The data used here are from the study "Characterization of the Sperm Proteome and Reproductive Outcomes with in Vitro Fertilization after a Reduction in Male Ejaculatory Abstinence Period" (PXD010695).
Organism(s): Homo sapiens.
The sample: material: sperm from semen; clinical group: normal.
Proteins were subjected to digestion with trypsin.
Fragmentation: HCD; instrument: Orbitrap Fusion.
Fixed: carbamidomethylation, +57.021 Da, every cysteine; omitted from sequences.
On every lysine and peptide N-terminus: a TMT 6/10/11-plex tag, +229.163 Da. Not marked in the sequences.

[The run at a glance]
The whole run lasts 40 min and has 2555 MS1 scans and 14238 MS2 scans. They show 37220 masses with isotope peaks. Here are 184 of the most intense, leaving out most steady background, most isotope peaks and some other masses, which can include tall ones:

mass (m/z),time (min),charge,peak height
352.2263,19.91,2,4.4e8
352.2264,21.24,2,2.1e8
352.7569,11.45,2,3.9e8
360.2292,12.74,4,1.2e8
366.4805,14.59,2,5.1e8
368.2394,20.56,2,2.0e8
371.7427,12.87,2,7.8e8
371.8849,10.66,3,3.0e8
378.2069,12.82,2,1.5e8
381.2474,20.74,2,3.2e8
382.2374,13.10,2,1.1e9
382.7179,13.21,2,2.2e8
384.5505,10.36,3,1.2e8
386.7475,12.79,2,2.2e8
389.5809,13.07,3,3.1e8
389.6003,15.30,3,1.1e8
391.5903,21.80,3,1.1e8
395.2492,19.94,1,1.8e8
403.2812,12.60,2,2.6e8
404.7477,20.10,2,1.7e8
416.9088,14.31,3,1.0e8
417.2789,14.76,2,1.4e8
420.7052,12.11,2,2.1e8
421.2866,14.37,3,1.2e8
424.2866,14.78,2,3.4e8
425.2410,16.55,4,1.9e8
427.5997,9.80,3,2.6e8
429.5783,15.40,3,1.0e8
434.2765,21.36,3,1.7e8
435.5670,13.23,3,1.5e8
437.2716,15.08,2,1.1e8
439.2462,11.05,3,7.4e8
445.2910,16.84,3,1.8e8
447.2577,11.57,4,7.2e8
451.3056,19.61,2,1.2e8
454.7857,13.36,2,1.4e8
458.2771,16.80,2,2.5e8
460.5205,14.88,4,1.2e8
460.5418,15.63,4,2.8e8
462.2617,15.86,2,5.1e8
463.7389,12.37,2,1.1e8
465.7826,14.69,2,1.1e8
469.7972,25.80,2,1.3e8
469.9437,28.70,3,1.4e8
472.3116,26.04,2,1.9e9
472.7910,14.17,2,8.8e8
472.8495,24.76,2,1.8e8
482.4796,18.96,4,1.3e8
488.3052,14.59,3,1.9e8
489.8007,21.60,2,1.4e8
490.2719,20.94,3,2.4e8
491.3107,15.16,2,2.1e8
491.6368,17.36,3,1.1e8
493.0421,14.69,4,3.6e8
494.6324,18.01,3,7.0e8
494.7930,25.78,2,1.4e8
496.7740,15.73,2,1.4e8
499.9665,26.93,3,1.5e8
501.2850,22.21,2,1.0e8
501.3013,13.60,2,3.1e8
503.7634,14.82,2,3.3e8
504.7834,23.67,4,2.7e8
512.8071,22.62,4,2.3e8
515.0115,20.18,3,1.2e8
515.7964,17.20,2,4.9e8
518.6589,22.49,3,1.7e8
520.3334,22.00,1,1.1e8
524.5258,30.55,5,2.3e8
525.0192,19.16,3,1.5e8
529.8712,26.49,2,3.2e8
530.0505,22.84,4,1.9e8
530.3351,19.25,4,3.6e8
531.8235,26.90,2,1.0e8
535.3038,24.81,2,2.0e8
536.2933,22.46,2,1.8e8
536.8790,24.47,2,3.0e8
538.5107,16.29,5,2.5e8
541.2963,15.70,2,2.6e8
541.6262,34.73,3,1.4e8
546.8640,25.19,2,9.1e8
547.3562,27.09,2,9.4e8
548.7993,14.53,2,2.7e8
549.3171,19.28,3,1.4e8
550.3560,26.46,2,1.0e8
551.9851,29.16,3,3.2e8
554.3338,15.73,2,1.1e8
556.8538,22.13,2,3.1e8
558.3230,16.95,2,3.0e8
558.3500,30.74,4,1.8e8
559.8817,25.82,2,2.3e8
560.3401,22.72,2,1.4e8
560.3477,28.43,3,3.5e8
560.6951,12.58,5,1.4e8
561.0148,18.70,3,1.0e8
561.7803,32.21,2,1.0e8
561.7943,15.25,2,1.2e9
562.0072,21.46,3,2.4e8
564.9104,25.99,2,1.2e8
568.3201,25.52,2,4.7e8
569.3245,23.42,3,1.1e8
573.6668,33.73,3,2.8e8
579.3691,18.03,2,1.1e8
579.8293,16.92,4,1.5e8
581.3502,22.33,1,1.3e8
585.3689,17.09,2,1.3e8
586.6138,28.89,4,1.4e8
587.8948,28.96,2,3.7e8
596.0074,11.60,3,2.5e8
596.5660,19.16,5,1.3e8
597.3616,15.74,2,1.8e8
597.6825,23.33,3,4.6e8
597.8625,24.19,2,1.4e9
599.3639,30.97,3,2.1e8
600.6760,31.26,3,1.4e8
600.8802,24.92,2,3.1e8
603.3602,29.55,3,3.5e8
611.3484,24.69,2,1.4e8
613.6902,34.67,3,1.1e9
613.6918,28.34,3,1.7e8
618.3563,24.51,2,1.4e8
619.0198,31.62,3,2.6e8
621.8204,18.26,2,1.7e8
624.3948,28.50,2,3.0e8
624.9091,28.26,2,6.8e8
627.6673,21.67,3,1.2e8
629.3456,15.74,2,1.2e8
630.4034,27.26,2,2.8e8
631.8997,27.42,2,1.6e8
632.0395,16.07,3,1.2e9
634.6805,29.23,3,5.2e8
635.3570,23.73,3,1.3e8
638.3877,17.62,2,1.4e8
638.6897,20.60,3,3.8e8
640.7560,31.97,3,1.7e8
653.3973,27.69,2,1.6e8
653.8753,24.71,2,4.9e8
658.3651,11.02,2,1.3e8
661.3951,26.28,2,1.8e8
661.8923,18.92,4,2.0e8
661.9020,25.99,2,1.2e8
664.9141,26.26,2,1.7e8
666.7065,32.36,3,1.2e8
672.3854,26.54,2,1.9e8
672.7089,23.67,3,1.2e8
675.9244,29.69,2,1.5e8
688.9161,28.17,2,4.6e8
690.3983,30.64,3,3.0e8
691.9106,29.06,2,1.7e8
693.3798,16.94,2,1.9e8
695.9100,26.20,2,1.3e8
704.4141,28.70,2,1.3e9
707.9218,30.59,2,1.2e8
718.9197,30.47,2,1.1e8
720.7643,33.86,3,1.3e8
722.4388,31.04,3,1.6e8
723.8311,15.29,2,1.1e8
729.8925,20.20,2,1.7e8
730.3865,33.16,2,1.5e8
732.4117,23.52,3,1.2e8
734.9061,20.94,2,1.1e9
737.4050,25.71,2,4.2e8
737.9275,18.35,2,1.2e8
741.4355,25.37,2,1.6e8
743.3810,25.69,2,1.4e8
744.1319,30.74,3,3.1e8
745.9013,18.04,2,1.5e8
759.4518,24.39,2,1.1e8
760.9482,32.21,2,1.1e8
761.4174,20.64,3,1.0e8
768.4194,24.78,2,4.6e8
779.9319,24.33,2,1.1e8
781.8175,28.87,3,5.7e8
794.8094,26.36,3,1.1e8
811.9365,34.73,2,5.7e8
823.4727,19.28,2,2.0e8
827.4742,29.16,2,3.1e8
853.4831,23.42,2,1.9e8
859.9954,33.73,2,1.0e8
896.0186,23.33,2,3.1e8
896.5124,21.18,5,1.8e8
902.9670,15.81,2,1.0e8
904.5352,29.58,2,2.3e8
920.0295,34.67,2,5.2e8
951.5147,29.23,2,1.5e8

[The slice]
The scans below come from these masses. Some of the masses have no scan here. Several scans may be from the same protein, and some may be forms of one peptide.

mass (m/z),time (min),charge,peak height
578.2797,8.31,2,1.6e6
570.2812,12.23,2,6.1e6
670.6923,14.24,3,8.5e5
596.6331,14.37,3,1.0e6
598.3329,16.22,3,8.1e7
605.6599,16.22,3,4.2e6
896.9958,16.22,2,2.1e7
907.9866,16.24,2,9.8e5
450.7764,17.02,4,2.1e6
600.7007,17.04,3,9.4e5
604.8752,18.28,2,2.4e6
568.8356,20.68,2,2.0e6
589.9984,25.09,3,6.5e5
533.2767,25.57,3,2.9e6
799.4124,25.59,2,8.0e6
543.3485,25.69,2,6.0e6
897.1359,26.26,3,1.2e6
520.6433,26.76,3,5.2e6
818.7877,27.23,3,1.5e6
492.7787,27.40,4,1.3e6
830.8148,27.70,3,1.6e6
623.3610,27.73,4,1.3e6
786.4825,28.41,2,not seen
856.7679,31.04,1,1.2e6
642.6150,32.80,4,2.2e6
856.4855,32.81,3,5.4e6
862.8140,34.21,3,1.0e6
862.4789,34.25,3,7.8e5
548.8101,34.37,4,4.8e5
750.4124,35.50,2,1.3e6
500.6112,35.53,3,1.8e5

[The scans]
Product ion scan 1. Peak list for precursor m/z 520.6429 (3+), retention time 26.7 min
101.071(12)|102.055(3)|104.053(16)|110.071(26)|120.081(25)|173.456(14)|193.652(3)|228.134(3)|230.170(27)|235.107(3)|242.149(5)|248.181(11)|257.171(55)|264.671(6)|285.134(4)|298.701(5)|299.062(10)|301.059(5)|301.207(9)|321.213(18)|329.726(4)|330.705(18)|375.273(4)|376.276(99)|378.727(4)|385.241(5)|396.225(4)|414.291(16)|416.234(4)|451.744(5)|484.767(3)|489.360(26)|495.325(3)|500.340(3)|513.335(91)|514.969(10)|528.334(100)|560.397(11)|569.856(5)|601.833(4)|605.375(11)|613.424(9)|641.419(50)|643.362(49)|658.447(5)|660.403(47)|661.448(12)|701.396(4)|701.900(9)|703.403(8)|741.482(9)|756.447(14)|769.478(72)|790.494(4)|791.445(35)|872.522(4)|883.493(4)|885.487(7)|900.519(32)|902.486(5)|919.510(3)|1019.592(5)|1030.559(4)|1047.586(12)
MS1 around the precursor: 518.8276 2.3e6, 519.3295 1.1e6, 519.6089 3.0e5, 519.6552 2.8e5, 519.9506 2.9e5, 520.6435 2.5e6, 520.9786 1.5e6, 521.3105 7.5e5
Peak identities: 376.276: y1; 513.335: y2; 257.171: y2^2+; 660.403: y3; 330.705: y3^2+; 791.445: y4; 396.225: y4^2+; 919.510: y5; 301.207: b1; 414.291: b2; 528.334: b3; 641.419: b4; 769.478: b5; 900.519: b6; 1047.586: b7; 495.325: y2-H2O; 451.744: y5-NH3^2+; 883.493: b6-NH3; 1030.559: b7-NH3; 500.340: a3; 613.424: a4; 741.482: a5; 872.522: a6; 1019.592: a7; 514.969: p-NH3^3+; 228.134: internal IN; 242.149: internal LQ; 285.134: internal FH; 101.071: imm. Q; 104.053: imm. M; 110.071: imm. H; 120.081: imm. F; 230.170: whole tag
Putative peptide: AINLQMFHK
Match probability: 99%
From: RUN and FYVE domain-containing protein 1 (RUFY1, Q96T51)

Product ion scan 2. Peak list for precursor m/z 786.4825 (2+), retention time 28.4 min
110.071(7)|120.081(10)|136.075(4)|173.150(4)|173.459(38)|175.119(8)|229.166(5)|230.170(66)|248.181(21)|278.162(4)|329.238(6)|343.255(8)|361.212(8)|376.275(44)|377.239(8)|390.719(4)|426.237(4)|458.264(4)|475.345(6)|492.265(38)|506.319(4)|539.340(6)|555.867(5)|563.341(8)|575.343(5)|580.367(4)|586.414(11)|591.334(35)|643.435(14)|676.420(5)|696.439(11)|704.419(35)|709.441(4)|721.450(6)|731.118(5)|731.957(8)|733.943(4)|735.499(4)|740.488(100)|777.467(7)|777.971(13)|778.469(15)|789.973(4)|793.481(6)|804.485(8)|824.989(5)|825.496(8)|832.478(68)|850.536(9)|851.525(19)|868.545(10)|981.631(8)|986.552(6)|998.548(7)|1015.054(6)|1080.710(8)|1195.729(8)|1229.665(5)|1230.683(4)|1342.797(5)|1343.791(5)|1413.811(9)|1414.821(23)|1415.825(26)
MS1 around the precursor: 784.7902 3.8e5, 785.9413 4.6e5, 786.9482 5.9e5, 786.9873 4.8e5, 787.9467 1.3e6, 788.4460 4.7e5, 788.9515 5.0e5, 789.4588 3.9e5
Peak identities: 376.275: y1; 586.414: y3; 643.435: y4; 740.488: y5; 868.545: y6; 981.631: y7; 1195.729: y9; 377.239: b1; 492.265: b2; 591.334: b3; 704.419: b4; 832.478: b5; 986.552: b7; 851.525: y6-NH3; 563.341: a3; 676.420: a4; 804.485: a5; 777.971: p-NH3^2+; 120.081: imm. F; 230.170: whole tag; 778.469: p-NH3^2+ 13C
Putative peptide: FN(deam)VIQPGPIK
Match probability: 99%
From: 2,4-dienoyl-CoA reductase [(3E)-enoyl-CoA-producing], mitochondrial (DECR1, Q16698)

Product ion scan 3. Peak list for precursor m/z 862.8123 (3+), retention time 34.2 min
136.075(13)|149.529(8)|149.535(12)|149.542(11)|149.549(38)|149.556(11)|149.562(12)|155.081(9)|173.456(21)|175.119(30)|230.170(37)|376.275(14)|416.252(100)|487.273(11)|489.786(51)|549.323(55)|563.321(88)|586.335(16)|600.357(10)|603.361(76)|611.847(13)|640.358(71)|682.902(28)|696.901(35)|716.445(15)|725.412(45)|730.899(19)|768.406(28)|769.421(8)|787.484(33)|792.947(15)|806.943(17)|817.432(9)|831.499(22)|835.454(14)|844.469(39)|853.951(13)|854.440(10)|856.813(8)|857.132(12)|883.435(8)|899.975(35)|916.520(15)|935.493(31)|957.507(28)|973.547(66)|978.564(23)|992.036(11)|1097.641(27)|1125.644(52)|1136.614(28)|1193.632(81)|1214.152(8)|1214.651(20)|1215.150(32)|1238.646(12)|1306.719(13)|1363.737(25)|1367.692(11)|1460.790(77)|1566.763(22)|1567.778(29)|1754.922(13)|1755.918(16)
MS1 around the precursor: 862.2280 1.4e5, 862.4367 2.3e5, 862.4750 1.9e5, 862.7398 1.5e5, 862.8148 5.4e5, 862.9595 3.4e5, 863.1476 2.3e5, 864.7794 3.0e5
Peak identities: 175.119: y1; 603.361: y5; 716.445: y6; 787.484: y7; 916.520: y8; 973.547: y9; 487.273: y9^2+; 1136.614: y10; 1193.632: y11; 1306.719: y12; 1363.737: y13; 1460.790: y14; 730.899: y14^2+; 1754.922: y16; 831.499: b3; 416.252: b3^2+; 978.564: b4; 489.786: b4^2+; 1125.644: b5; 563.321: b5^2+; 611.847: b6^2+; 640.358: b7^2+; 696.901: b8^2+; 725.412: b9^2+; 806.943: b10^2+; 835.454: b11^2+; 899.975: b12^2+; 935.493: b13^2+; 992.036: b14^2+; 586.335: y5-NH3; 1097.641: a5; 155.081: internal PG; 136.075: imm. Y; 230.170: whole tag; 1755.918: y16 13C
Putative peptide: EKDFFPGLGYGEAIPAFLR with an M+1 precursor
Match probability: 98%
From: Translin-associated factor X-interacting protein 1 (TSNAXIP1, Q2TAA8)

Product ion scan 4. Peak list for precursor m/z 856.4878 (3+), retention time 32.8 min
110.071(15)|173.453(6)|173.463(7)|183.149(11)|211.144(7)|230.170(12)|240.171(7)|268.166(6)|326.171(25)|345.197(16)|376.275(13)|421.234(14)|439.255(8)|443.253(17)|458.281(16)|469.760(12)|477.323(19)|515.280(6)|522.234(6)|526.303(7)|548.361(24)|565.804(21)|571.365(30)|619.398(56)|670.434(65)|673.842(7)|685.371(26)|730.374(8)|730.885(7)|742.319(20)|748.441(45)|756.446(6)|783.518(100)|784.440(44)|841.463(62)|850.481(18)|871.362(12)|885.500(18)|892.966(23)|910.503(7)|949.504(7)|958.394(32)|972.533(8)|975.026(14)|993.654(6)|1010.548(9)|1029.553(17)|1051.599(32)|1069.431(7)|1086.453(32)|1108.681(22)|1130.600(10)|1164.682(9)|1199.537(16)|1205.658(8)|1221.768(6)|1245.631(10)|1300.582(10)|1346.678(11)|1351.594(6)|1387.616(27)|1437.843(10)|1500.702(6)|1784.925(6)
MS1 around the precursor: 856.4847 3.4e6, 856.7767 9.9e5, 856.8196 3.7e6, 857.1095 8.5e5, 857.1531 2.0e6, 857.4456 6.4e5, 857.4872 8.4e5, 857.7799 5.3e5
Peak identities: 376.275: y1; 477.323: y2; 548.361: y3; 619.398: y4; 748.441: y5; 885.500: y6; 443.253: y6^2+; 972.533: y7; 1029.553: y8; 515.280: y8^2+; 1130.600: y9; 565.804: y9^2+; 1245.631: y10; 1346.678: y11; 673.842: y11^2+; 1784.925: y15; 892.966: y15^2+; 949.504: y16^2+; 345.197: b1; 458.281: b2; 571.365: b3; 670.434: b4; 783.518: b5; 993.654: b7; 1108.681: b8; 1221.768: b9; 1437.843: b11; 910.503: b15^2+; 975.026: b16^2+; 1010.548: b17^2+; 850.481: p-H2O^3+; 183.149: internal LP-CO; 211.144: internal LP; 326.171: internal PLD; 439.255: internal LPLD; 110.071: imm. H; 230.170: whole tag
Putative peptide: DILVLPLDLTDTGSHEAATK
Match probability: 99%
From: Dehydrogenase/reductase SDR family member 7 (DHRS7, Q9Y394)

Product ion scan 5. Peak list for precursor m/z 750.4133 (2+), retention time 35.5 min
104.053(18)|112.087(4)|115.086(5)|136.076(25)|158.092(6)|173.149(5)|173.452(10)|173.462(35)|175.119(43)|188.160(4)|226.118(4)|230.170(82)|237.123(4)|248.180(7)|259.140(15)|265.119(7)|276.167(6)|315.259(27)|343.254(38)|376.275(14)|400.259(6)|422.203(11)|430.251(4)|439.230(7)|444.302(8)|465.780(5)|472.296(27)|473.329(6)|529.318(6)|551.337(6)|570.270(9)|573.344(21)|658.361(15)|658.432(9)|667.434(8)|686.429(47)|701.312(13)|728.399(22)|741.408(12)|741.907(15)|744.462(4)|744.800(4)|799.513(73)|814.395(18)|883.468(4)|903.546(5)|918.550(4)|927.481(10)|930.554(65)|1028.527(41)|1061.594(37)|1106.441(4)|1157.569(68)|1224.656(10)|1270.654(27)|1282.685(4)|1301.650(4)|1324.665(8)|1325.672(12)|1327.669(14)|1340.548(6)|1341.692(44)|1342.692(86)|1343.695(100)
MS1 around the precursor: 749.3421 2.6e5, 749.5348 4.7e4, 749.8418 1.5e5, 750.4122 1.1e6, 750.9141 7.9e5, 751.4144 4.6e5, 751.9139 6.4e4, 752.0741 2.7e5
Peak identities: 175.119: y1; 276.167: y2; 439.230: y3; 570.270: y4; 701.312: y5; 814.395: y6; 927.481: y7; 1028.527: y8; 1157.569: y9; 343.254: b1; 472.296: b2; 573.344: b3; 686.429: b4; 799.513: b5; 930.554: b6; 1061.594: b7; 1224.656: b8; 158.092: y1-NH3; 259.140: y2-NH3; 422.203: y3-NH3; 315.259: a1; 444.302: a2; 658.432: a4; 741.408: p-H2O^2+; 237.123: internal YT-CO; 265.119: internal YT; 104.053: imm. M; 112.087: imm. R-NH3; 136.076: imm. Y; 230.170: whole tag; 741.907: p-H2O^2+ 13C
Putative peptide: IETILMMYTR
Match probability: 99%
From: Lipase member I (LIPI, Q6XZB0)

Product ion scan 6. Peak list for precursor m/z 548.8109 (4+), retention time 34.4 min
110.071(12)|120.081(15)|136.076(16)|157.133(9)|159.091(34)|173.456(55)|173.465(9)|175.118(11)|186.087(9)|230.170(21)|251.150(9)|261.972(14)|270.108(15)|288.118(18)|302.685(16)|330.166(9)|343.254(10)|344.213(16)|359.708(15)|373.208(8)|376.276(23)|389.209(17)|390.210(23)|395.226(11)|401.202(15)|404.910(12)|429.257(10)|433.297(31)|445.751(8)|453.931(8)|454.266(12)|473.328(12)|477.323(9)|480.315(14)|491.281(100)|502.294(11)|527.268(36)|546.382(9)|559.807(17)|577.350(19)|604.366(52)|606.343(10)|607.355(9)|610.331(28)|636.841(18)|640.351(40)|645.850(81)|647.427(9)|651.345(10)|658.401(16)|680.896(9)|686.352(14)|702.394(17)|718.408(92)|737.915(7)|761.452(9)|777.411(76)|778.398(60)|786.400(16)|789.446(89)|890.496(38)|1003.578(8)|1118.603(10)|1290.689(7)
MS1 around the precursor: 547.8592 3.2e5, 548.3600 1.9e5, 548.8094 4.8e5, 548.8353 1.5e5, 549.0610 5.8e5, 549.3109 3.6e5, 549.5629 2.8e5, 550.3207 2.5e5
Peak identities: 175.118: y1; 390.210: y3; 527.268: y4; 640.351: y5; 777.411: y6; 389.209: y6^2+; 890.496: y7; 445.751: y7^2+; 1003.578: y8; 502.294: y8^2+; 1118.603: y9; 559.807: y9^2+; 610.331: y10^2+; 1290.689: y11; 645.850: y11^2+; 702.394: y12^2+; 737.915: y13^2+; 344.213: b1; 491.281: b2; 604.366: b3; 718.408: b4; 789.446: b5; 636.841: y11-H2O^2+; 761.452: a5; 186.087: internal NA; 251.150: internal IH; 270.108: internal ATD-H2O; 288.118: internal ATD; 330.166: internal TDI; 401.202: internal IATD; 110.071: imm. H; 120.081: imm. F; 230.170: whole tag
Putative peptide: NFLNAIATDIIHLHSQR
Match probability: 99%
From: ATP-binding cassette sub-family F member 3 (ABCF3, Q9NUQ8)

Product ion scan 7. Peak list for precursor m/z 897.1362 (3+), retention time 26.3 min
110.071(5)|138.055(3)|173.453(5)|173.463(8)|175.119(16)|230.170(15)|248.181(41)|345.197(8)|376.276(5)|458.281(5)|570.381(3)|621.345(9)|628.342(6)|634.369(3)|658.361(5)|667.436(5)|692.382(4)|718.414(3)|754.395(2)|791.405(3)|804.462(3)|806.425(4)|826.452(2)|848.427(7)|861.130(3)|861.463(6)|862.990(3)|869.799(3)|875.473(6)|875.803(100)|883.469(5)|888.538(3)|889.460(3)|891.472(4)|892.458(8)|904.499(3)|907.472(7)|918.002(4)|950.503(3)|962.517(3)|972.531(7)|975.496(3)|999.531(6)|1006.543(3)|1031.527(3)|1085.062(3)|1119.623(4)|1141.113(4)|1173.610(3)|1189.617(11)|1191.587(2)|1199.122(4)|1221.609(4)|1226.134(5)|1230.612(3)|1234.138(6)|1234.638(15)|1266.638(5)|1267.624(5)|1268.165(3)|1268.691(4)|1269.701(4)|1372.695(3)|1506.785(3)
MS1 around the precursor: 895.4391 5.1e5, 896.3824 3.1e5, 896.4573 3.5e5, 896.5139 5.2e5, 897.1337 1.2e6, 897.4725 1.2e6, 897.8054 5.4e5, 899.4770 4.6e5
Peak identities: no ion series assigned
Putative peptide: no peptide assigned

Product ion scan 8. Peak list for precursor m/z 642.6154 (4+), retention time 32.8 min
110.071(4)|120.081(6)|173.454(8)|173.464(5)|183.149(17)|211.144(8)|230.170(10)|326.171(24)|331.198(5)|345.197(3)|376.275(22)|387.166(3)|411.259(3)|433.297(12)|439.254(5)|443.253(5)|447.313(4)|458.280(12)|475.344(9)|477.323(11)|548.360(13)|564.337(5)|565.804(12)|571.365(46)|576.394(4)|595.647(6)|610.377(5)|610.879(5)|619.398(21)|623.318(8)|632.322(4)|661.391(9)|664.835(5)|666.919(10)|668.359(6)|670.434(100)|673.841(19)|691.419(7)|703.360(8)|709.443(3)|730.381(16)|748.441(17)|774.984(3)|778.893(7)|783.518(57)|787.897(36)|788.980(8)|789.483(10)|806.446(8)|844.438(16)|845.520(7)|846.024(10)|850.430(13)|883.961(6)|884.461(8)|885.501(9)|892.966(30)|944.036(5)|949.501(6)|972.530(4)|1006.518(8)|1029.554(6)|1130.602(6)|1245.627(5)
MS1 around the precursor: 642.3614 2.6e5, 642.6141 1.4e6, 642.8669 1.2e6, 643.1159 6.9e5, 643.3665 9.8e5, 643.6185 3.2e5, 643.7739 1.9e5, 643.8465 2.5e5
Same neutral mass as scan 4, in a different charge state and at about the same time. Shared peaks include scan 4's y7, y8, y9, y9^2+, y10, y11^2+, y15^2+ and y16^2+.
Peak identities: 376.275: y1; 477.323: y2; 548.360: y3; 619.398: y4; 748.441: y5; 885.501: y6; 443.253: y6^2+; 972.530: y7; 1029.554: y8; 1130.602: y9; 565.804: y9^2+; 1245.627: y10; 623.318: y10^2+; 673.841: y11^2+; 730.381: y12^2+; 787.897: y13^2+; 844.438: y14^2+; 892.966: y15^2+; 595.647: y15^3+; 949.501: y16^2+; 345.197: b1; 458.280: b2; 571.365: b3; 670.434: b4; 783.518: b5; 664.835: y11-H2O^2+; 778.893: y13-H2O^2+; 883.961: y15-H2O^2+; 183.149: internal LP-CO; 211.144: internal LP; 326.171: internal PLD; 439.254: internal LPLD; 110.071: imm. H; 230.170: whole tag; 884.461: y15-H2O^2+ 13C
Putative peptide: DILVLPLDLTDTGSHEAATK
Match probability: 99%
From: Dehydrogenase/reductase SDR family member 7 (DHRS7, Q9Y394)

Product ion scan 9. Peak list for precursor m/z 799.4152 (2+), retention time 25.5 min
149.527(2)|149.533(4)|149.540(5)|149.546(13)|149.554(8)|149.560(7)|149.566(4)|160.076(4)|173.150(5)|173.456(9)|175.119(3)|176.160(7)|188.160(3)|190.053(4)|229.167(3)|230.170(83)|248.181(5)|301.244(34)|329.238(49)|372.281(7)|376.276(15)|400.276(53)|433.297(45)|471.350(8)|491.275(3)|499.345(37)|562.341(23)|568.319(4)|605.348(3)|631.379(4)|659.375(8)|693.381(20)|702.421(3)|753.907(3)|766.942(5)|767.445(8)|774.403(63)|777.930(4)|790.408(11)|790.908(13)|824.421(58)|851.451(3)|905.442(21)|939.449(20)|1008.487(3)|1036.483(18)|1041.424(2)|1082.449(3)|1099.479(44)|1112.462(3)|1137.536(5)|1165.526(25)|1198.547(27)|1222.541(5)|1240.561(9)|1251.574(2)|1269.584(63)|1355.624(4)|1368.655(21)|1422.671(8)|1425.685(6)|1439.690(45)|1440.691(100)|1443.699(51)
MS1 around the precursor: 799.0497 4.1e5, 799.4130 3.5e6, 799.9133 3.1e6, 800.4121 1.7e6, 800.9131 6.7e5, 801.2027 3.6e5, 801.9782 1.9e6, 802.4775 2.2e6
Peak identities: 376.276: y1; 433.297: y2; 562.341: y3; 693.381: y4; 824.421: y5; 939.449: y6; 1099.479: y7; 1198.547: y8; 1269.584: y9; 329.238: b1; 400.276: b2; 499.345: b3; 659.375: b4; 774.403: b5; 905.442: b6; 1036.483: b7; 1165.526: b8; 1222.541: b9; 1082.449: y7-NH3; 1251.574: y9-H2O; 301.244: a1; 372.281: a2; 471.350: a3; 631.379: a4; 1008.487: a7; 1137.536: a8; 790.408: p-H2O^2+; 230.170: whole tag; 790.908: p-H2O^2+ 13C
Putative peptide: VAVCDMMEGK
Match probability: 99%
From: Ubiquitin-conjugating enzyme E2 Z (UBE2Z, Q9H832)

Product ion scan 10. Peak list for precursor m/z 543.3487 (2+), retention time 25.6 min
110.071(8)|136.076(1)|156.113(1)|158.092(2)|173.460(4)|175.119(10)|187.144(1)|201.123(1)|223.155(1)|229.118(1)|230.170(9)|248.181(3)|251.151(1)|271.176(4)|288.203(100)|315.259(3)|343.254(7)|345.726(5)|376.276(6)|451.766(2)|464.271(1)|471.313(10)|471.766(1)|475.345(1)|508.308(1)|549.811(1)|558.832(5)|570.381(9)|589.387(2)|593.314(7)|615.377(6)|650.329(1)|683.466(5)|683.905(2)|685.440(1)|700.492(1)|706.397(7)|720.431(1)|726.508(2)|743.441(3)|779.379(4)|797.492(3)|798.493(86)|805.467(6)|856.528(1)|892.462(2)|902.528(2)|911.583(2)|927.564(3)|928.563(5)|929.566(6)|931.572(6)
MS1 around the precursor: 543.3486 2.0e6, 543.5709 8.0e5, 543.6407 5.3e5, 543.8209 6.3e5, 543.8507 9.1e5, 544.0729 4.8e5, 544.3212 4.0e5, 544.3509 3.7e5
Peak identities: 175.119: y1; 288.203: y2; 615.377: y5; 743.441: y6; 343.254: b1; 471.313: b2; 570.381: b3; 683.466: b4; 798.493: b5; 911.583: b6; 158.092: y1-NH3; 271.176: y2-NH3; 315.259: a1; 201.123: internal ID-CO; 229.118: internal ID; 230.170: whole tag
Putative peptide: LQVIDIR
Match probability: 70%
Close rivals: LQVLDLR 25%
These differ only by I and L, which have the same mass.
From: Translin-associated factor X-interacting protein 1 (TSNAXIP1, Q2TAA8) (or a close relative)

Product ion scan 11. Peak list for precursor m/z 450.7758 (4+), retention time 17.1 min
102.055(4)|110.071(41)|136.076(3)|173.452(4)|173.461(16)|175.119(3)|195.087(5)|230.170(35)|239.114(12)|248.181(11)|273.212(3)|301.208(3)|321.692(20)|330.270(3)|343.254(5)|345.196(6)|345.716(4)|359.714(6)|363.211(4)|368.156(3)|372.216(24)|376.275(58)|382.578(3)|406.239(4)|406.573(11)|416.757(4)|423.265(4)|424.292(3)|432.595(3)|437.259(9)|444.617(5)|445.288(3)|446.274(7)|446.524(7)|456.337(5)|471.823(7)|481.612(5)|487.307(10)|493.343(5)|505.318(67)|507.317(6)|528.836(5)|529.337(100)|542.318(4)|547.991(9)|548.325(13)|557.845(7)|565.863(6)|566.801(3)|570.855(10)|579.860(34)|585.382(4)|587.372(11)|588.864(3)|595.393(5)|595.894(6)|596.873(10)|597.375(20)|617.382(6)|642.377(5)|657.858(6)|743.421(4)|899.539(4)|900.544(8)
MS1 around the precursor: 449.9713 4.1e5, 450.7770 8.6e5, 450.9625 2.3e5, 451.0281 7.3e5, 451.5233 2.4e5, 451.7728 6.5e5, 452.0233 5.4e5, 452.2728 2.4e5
Peak identities: 376.275: y1; 505.318: y2; 642.377: y3; 321.692: y3^2+; 743.421: y4; 372.216: y4^2+; 343.254: b1; 456.337: b2; 585.382: b3; 471.823: b4^2+; 529.337: b5^2+; 579.860: b6^2+; 432.595: b7^3+; 487.307: y2-H2O; 363.211: y4-H2O^2+; 570.855: b6-H2O^2+; 446.274: p-H2O^4+; 446.524: p-NH3^4+; 900.544: p^2+; 239.114: internal TH; 368.156: internal THE; 102.055: imm. E; 110.071: imm. H; 230.170: whole tag
Putative peptide: LLEKDTHEK
Match probability: 99%
From: RUN and FYVE domain-containing protein 1 (RUFY1, Q96T51)

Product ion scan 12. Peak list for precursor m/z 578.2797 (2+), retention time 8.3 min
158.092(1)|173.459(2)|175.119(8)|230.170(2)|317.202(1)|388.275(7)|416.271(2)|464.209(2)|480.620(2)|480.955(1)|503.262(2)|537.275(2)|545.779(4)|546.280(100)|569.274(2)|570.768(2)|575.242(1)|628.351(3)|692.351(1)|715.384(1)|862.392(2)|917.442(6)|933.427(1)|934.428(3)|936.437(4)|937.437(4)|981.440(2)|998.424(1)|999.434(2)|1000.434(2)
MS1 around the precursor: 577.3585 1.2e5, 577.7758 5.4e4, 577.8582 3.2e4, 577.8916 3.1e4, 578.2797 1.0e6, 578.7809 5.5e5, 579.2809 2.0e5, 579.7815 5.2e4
Peak identities: 175.119: y1; 464.209: y4; 317.202: b1; 416.271: b2; 692.351: b4; 981.440: b7; 158.092: y1-NH3; 575.242: y5-H2O; 628.351: b4-CH4SO; 715.384: b5-CH4SO; 917.442: b7-CH4SO; 388.275: a2; 546.280: p-CH4SO^2+; 569.274: p-H2O^2+; 230.170: whole tag
Putative peptide: SVM(ox)ESSDR
Match probability: 99%
From: Nucleoporin NUP35 (NUP35, Q8NFH5)

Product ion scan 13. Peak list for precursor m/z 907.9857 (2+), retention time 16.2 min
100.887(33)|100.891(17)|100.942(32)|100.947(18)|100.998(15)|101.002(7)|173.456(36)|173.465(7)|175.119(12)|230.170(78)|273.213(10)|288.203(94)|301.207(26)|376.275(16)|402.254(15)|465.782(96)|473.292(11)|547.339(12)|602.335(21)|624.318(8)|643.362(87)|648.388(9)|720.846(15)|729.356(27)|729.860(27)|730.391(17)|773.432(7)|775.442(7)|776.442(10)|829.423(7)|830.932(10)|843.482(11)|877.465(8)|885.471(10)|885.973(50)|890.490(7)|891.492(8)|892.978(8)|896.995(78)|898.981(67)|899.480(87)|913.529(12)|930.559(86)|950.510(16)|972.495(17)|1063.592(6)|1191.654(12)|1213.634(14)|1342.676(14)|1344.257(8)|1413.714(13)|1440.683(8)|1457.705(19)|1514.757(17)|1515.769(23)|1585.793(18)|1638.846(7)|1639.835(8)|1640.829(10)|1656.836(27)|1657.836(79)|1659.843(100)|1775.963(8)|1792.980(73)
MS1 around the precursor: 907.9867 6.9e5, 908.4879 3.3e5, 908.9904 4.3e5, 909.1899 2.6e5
Peak identities: no ion series assigned
Putative peptide: no peptide assigned

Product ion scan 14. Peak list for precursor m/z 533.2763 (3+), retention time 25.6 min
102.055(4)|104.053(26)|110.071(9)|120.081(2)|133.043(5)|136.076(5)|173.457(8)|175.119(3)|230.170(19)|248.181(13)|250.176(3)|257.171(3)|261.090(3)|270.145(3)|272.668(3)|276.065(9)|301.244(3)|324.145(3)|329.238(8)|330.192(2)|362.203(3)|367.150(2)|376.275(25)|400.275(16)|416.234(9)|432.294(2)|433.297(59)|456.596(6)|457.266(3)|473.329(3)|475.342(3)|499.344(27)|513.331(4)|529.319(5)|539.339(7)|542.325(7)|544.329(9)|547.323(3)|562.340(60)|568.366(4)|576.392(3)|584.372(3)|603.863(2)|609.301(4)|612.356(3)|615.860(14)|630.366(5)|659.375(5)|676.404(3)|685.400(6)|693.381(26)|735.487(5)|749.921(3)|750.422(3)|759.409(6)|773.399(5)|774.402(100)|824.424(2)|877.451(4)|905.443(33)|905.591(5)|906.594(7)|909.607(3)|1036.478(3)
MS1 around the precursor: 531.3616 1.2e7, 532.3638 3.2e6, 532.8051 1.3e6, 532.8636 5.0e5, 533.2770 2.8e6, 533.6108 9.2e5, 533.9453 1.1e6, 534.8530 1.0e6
The same neutral mass as scan 9, at another charge and at about the same time. The peaks in common include that scan's b5, b6, b7, y1, y2, y3, y4 and y5.
Peak identities: 376.275: y1; 433.297: y2; 562.340: y3; 693.381: y4; 824.424: y5; 329.238: b1; 400.275: b2; 499.344: b3; 659.375: b4; 774.402: b5; 905.443: b6; 1036.478: b7; 544.329: y3-H2O; 272.668: y3-H2O^2+; 301.244: a1; 877.451: a6; 261.090: internal ME; 276.065: internal CD; 102.055: imm. E; 104.053: imm. M; 133.043: imm. C(cam); 230.170: whole tag
Putative peptide: VAVCDMMEGK
Match probability: 99%
From: Ubiquitin-conjugating enzyme E2 Z (UBE2Z, Q9H832)

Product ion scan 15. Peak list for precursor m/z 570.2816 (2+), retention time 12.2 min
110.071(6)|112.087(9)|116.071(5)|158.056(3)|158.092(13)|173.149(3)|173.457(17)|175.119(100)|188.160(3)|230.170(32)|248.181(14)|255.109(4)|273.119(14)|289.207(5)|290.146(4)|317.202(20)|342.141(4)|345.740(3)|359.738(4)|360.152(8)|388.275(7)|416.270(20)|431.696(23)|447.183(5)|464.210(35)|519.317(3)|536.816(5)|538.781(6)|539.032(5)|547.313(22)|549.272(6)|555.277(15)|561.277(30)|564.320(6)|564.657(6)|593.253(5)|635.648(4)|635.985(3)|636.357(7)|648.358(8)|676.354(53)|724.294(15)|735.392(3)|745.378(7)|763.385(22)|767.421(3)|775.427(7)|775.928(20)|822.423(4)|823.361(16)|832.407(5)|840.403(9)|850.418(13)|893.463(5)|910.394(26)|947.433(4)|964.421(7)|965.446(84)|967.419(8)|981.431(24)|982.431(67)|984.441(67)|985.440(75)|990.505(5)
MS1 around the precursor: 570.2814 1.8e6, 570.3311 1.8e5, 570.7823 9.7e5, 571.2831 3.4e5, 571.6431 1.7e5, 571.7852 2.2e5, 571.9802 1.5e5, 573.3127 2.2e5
Compared with scan 12, the neutral mass is about 16.00 Da lighter. The peaks in common include scan 12's b1, b2, y1 and y4. Shifted by that mass: that scan's b4 to 676.354, b7 to 965.446.
Peak identities: 175.119: y1; 290.146: y2; 464.210: y4; 593.253: y5; 724.294: y6; 823.361: y7; 317.202: b1; 416.270: b2; 547.313: b3; 676.354: b4; 763.385: b5; 850.418: b6; 965.446: b7; 158.092: y1-NH3; 273.119: y2-NH3; 360.152: y3-NH3; 447.183: y4-NH3; 745.378: b5-H2O; 832.407: b6-H2O; 947.433: b7-H2O; 289.207: a1; 388.275: a2; 519.317: a3; 648.358: a4; 735.392: a5; 822.423: a6; 561.277: p-H2O^2+; 112.087: imm. R-NH3; 230.170: whole tag
Putative peptide: SVMESSDR
Match probability: 99%
From: Nucleoporin NUP35 (NUP35, Q8NFH5)

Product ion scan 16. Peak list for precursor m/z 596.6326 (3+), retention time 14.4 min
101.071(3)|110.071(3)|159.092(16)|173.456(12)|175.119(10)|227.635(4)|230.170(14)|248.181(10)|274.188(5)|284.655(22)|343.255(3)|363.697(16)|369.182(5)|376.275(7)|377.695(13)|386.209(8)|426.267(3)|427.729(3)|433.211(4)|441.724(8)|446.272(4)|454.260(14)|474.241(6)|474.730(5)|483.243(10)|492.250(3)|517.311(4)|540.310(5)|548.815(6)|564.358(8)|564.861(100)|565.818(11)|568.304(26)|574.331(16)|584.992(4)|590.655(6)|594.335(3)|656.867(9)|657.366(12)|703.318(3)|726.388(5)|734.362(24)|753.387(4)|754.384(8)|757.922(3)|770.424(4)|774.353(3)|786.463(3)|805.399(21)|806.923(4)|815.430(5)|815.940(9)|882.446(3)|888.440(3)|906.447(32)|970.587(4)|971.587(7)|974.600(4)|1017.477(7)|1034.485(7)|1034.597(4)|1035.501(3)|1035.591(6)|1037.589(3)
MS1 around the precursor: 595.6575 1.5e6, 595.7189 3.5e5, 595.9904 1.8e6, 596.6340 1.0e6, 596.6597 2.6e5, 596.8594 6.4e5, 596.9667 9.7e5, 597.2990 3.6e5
Peak identities: 175.119: y1; 274.188: y2; 446.272: y4; 517.311: y5; 574.331: y6; 734.362: y7; 805.399: y8; 906.447: y9; 454.260: b2; 227.635: b2^2+; 568.304: b3; 284.655: b3^2+; 754.384: b4; 377.695: b4^2+; 882.446: b5; 441.724: b5^2+; 492.250: b6^2+; 888.440: y9-H2O; 1017.477: y10-NH3; 369.182: b4-NH3^2+; 433.211: b5-NH3^2+; 483.243: b6-H2O^2+; 426.267: a2; 540.310: a3; 726.388: a4; 101.071: imm. Q; 110.071: imm. H; 159.092: imm. W; 230.170: whole tag
Putative peptide: SHNWQTACGAATVR
Match probability: 99%
From: Sperm-associated antigen 4 protein (SPAG4, Q9NPE6)

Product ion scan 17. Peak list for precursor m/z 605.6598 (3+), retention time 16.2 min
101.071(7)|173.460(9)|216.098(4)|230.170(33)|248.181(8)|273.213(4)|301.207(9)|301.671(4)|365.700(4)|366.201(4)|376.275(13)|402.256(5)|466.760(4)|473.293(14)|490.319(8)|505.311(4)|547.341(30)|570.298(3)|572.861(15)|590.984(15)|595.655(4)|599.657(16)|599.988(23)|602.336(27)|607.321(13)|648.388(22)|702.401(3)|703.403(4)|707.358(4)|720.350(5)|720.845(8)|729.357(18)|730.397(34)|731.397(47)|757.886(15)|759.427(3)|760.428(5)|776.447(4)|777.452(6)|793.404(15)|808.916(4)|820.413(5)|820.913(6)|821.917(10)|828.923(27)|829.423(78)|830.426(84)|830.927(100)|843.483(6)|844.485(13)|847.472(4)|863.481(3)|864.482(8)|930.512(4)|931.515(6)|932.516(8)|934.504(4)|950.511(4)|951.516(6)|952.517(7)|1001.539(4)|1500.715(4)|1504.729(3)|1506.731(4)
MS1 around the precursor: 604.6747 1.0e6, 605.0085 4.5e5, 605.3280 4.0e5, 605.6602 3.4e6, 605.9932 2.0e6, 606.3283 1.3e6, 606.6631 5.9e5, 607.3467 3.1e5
Peak identities: no ion series assigned
Putative peptide: unassigned

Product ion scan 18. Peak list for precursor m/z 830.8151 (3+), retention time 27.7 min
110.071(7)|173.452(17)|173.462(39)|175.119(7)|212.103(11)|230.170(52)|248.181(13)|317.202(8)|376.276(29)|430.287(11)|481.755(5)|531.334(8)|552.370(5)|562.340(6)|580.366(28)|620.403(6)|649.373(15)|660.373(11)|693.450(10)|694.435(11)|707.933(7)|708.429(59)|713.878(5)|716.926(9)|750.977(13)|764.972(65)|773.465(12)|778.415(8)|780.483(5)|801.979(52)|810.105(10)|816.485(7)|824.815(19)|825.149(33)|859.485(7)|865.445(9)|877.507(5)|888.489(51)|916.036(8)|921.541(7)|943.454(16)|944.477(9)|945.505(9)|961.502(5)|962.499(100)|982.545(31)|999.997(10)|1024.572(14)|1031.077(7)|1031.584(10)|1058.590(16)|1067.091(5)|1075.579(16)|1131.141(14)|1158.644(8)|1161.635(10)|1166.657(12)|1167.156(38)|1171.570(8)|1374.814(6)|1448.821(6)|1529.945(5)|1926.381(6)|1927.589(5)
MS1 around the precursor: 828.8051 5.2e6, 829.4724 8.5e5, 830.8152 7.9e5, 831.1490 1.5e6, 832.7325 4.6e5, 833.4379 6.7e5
Peak identities: 376.276: y1; 562.340: y3; 649.373: y4; 778.415: y5; 865.445: y6; 962.499: y7; 481.755: y7^2+; 1075.579: y8; 716.926: y9^2+; 801.979: y11^2+; 859.485: y12^2+; 916.036: y13^2+; 1031.077: y15^2+; 317.202: b1; 430.287: b2; 531.334: b3; 660.373: b4; 773.465: b5; 888.489: b6; 945.505: b7; 1058.590: b8; 708.429: b9^2+; 764.972: b10^2+; 921.541: b13^2+; 824.815: p-H2O^3+; 825.149: p-NH3^3+; 230.170: whole tag; 1031.584: y15^2+ 13C
Putative peptide: SLTELDGLKIPSESGEK
Match probability: 99%
From: Oxysterol-binding protein 2 (OSBP2, Q969R2)

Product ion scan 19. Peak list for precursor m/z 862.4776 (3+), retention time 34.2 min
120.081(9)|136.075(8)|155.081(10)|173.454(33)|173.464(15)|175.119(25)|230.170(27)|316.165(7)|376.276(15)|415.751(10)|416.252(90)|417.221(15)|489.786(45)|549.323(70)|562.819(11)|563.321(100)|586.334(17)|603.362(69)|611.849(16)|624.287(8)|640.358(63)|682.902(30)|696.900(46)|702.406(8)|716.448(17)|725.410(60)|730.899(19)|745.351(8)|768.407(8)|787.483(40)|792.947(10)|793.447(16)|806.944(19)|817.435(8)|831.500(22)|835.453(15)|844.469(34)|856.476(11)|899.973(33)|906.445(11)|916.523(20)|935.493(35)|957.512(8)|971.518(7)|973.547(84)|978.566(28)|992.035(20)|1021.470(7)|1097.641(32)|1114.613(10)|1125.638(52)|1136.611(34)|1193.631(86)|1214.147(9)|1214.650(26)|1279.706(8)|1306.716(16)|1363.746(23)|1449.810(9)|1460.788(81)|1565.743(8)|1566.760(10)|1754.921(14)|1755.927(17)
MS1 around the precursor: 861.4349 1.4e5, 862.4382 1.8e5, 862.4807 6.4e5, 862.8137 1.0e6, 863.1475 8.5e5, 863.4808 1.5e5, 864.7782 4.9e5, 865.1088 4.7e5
Peak identities: 175.119: y1; 603.362: y5; 716.448: y6; 787.483: y7; 916.523: y8; 973.547: y9; 1136.611: y10; 1193.631: y11; 1306.716: y12; 1363.746: y13; 1460.788: y14; 730.899: y14^2+; 1754.921: y16; 831.500: b3; 416.252: b3^2+; 978.566: b4; 489.786: b4^2+; 1125.638: b5; 563.321: b5^2+; 611.849: b6^2+; 1279.706: b7; 640.358: b7^2+; 696.900: b8^2+; 1449.810: b9; 725.410: b9^2+; 806.944: b10^2+; 835.453: b11^2+; 899.973: b12^2+; 935.493: b13^2+; 992.035: b14^2+; 586.334: y5-NH3; 1097.641: a5; 856.476: p-H2O^3+; 155.081: internal PG; 316.165: internal PAF; 120.081: imm. F; 136.075: imm. Y; 230.170: whole tag; 1755.927: y16 13C
Putative peptide: EKDFFPGLGYGEAIPAFLR
Match probability: 98%
From: Translin-associated factor X-interacting protein 1 (TSNAXIP1, Q2TAA8)

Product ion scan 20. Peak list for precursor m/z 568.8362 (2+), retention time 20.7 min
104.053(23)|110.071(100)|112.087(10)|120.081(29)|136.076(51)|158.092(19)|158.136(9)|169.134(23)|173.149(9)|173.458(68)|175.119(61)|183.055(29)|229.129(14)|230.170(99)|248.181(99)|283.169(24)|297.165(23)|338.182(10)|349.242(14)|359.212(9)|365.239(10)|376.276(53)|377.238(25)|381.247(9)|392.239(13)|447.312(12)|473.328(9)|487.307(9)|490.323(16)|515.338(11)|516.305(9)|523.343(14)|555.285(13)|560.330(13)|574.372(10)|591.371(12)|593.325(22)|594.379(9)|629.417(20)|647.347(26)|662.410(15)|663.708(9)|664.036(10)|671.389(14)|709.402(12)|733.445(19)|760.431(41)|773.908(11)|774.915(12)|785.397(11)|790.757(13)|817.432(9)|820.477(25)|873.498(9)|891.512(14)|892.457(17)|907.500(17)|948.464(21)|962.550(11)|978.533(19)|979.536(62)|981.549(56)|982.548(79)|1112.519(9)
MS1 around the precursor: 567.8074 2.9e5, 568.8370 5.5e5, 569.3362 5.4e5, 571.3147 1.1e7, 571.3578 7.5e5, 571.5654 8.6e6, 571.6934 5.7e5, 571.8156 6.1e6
Peak identities: 175.119: y1; 647.347: y7; 760.431: y8; 377.238: b1; 490.323: b2; 591.371: b3; 662.410: b4; 733.445: b5; 820.477: b6; 891.512: b7; 962.550: b8; 158.092: y1-NH3; 229.129: y2-NH3; 873.498: b7-H2O; 349.242: a1; 112.087: imm. R-NH3; 120.081: imm. F; 230.170: whole tag
Putative peptide: FITAASAAR
Match probability: 99%
From: Kynurenine/alpha-aminoadipate aminotransferase, mitochondrial (AADAT, Q8N5Z0)

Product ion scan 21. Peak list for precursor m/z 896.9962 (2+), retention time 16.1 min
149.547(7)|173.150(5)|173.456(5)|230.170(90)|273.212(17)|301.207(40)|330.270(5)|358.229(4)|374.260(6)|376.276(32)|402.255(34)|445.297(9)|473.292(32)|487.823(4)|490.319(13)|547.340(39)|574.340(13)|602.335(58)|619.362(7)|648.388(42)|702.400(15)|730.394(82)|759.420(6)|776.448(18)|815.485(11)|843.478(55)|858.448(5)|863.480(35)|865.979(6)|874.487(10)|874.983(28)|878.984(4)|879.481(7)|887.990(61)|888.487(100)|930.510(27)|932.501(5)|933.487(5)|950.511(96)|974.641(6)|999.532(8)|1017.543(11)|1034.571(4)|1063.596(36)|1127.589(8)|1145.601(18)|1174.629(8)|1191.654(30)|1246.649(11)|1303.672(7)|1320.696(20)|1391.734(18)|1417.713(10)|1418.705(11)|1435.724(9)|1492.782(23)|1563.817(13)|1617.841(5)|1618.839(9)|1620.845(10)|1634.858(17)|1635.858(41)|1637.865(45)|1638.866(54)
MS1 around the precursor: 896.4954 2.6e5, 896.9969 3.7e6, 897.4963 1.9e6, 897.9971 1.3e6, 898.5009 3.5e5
Peak identities: 376.276: y1; 490.319: y2; 547.340: y3; 648.388: y4; 776.448: y5; 863.480: y6; 950.511: y7; 1063.596: y8; 1191.654: y9; 1320.696: y10; 1391.734: y11; 1492.782: y12; 301.207: b1; 402.255: b2; 473.292: b3; 602.335: b4; 730.394: b5; 843.478: b6; 930.510: b7; 1017.543: b8; 1145.601: b9; 1246.649: b10; 1303.672: b11; 1417.713: b12; 759.420: y5-NH3; 932.501: y7-H2O; 933.487: y7-NH3; 1174.629: y9-NH3; 999.532: b8-H2O; 1127.589: b9-H2O; 273.212: a1; 374.260: a2; 445.297: a3; 574.340: a4; 702.400: a5; 815.485: a6; 887.990: p-H2O^2+; 888.487: p-NH3^2+; 230.170: whole tag; 1418.705: b12 13C
Putative peptide: ATAEQISSQTGNK
Match probability: 99%
From: 2,4-dienoyl-CoA reductase [(3E)-enoyl-CoA-producing], mitochondrial (DECR1, Q16698)

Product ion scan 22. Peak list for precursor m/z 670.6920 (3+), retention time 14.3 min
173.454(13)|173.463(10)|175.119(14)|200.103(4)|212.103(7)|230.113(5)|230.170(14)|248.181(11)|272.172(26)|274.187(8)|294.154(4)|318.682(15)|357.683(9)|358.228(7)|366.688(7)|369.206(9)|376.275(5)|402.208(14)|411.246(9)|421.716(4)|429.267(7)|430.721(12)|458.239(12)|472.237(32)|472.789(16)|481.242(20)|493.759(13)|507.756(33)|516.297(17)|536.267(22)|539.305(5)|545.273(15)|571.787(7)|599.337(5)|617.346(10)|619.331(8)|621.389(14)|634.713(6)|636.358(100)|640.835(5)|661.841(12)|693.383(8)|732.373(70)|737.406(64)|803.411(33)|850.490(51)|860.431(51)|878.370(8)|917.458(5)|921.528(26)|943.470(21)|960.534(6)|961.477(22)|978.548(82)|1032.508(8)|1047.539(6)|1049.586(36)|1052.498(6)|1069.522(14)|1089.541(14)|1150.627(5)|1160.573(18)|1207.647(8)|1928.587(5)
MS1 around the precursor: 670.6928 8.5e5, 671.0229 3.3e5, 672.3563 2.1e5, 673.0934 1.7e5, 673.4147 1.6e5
Peak identities: 175.119: y1; 274.187: y2; 411.246: y3; 539.305: y4; 636.358: y5; 318.682: y5^2+; 737.406: y6; 369.206: y6^2+; 850.490: y7; 921.528: y8; 978.548: y9; 1049.586: y10; 1150.627: y11; 1207.647: y12; 358.228: b1; 429.267: b2; 516.297: b3; 617.346: b4; 732.373: b5; 803.411: b6; 860.431: b7; 961.477: b8; 1032.508: b9; 1089.541: b10; 1160.573: b11; 619.331: y5-NH3; 960.534: y9-H2O; 599.337: b4-H2O; 943.470: b8-H2O; 200.103: internal AGA; 212.103: internal AGT-H2O; 230.113: internal AGT; 230.170: whole tag
Putative peptide: QASTDAGTAGALTPQHVR
Match probability: 99%
From: Transcriptional coactivator YAP1 (YAP1, P46937)

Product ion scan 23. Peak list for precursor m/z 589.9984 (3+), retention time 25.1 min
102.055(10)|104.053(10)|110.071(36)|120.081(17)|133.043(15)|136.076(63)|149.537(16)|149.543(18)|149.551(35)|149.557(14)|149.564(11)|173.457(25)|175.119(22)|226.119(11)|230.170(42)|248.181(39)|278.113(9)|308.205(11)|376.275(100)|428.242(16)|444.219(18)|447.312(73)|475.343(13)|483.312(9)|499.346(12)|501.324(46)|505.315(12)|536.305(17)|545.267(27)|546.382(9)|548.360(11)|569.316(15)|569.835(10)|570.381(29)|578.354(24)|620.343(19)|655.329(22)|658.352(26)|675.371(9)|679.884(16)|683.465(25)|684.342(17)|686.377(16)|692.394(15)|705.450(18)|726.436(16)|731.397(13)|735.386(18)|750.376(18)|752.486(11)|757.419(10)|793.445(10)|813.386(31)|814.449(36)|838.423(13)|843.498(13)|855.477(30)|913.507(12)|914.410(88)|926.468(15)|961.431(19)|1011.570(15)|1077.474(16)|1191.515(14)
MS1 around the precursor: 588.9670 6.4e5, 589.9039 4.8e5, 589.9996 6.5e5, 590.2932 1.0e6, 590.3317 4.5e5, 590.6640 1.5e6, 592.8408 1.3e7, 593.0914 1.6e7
Peak identities: 175.119: y1; 444.219: y4; 545.267: y5; 658.352: y6; 757.419: y7; 814.449: y8; 913.507: y9; 501.324: b3; 726.436: b5; 855.477: b6; 1011.570: b8; 483.312: b3-H2O; 102.055: imm. E; 230.170: whole tag
Putative peptide: AISPQEVGVLTGPDR
Match probability: 99%
From: Profilin-3 (PFN3, P60673)

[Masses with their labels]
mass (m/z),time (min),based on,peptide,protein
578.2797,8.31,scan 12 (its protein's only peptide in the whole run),SVM(ox)ESSDR,NUP35 (rests on one peptide)
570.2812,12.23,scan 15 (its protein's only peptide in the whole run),SVMESSDR,NUP35 (rests on one peptide)
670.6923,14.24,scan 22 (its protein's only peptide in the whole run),QASTDAGTAGALTPQHVR,YAP1 (rests on one peptide)
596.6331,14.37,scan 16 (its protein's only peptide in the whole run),SHNWQTACGAATVR,SPAG4 (rests on one peptide)
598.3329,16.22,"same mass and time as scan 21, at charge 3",ATAEQISSQTGNK,DECR1
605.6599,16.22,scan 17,not assigned,-
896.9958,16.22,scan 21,ATAEQISSQTGNK,DECR1
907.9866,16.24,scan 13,not assigned,-
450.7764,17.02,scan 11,LLEKDTHEK,RUFY1
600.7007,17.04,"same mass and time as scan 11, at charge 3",LLEKDTHEK,RUFY1
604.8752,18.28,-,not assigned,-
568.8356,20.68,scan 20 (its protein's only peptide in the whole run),FITAASAAR,AADAT (rests on one peptide)
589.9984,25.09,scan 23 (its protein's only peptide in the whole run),AISPQEVGVLTGPDR,PFN3 (rests on one peptide)
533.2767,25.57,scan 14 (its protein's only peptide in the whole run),VAVCDMMEGK,UBE2Z (rests on one peptide)
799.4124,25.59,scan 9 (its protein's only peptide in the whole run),VAVCDMMEGK,UBE2Z (rests on one peptide)
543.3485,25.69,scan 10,LQVIDIR (I or L uncertain),TSNAXIP1 (or a close relative)
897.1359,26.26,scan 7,not assigned,-
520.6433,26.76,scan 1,AINLQMFHK,RUFY1
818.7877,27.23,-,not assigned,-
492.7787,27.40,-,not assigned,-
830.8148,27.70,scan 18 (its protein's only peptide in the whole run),SLTELDGLKIPSESGEK,OSBP2 (rests on one peptide)
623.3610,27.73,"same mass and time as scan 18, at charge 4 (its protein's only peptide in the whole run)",SLTELDGLKIPSESGEK,OSBP2 (rests on one peptide)
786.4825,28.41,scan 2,FN(deam)VIQPGPIK,DECR1
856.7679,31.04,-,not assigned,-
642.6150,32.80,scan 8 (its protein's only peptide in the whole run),DILVLPLDLTDTGSHEAATK,DHRS7 (rests on one peptide)
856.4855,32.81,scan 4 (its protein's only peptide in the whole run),DILVLPLDLTDTGSHEAATK,DHRS7 (rests on one peptide)
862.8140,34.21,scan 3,EKDFFPGLGYGEAIPAFLR with an M+1 precursor,TSNAXIP1
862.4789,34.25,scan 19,EKDFFPGLGYGEAIPAFLR,TSNAXIP1
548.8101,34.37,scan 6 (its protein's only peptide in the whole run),NFLNAIATDIIHLHSQR,ABCF3 (rests on one peptide)
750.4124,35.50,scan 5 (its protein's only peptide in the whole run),IETILMMYTR,LIPI (rests on one peptide)
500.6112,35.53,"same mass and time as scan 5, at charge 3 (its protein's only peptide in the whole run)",IETILMMYTR,LIPI (rests on one peptide)

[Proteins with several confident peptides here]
- Scans 1 and 11: 2 peptides of RUN and FYVE domain-containing protein 1 (RUFY1, Q96T51). These scans cover residues 437-445 and 461-469 of its 708 residues.
- Scans 2 and 21: 2 peptides of 2,4-dienoyl-CoA reductase [(3E)-enoyl-CoA-producing], mitochondrial (DECR1, Q16698). These scans cover residues 98-110 and 235-244 of its 335 residues.
- Scans 3, 10 and 19: 2 peptides of Translin-associated factor X-interacting protein 1 (TSNAXIP1, Q2TAA8). These scans cover residues 364-382 and 641-647 of its 658 residues. 1 of the peptides could also come from a close relative.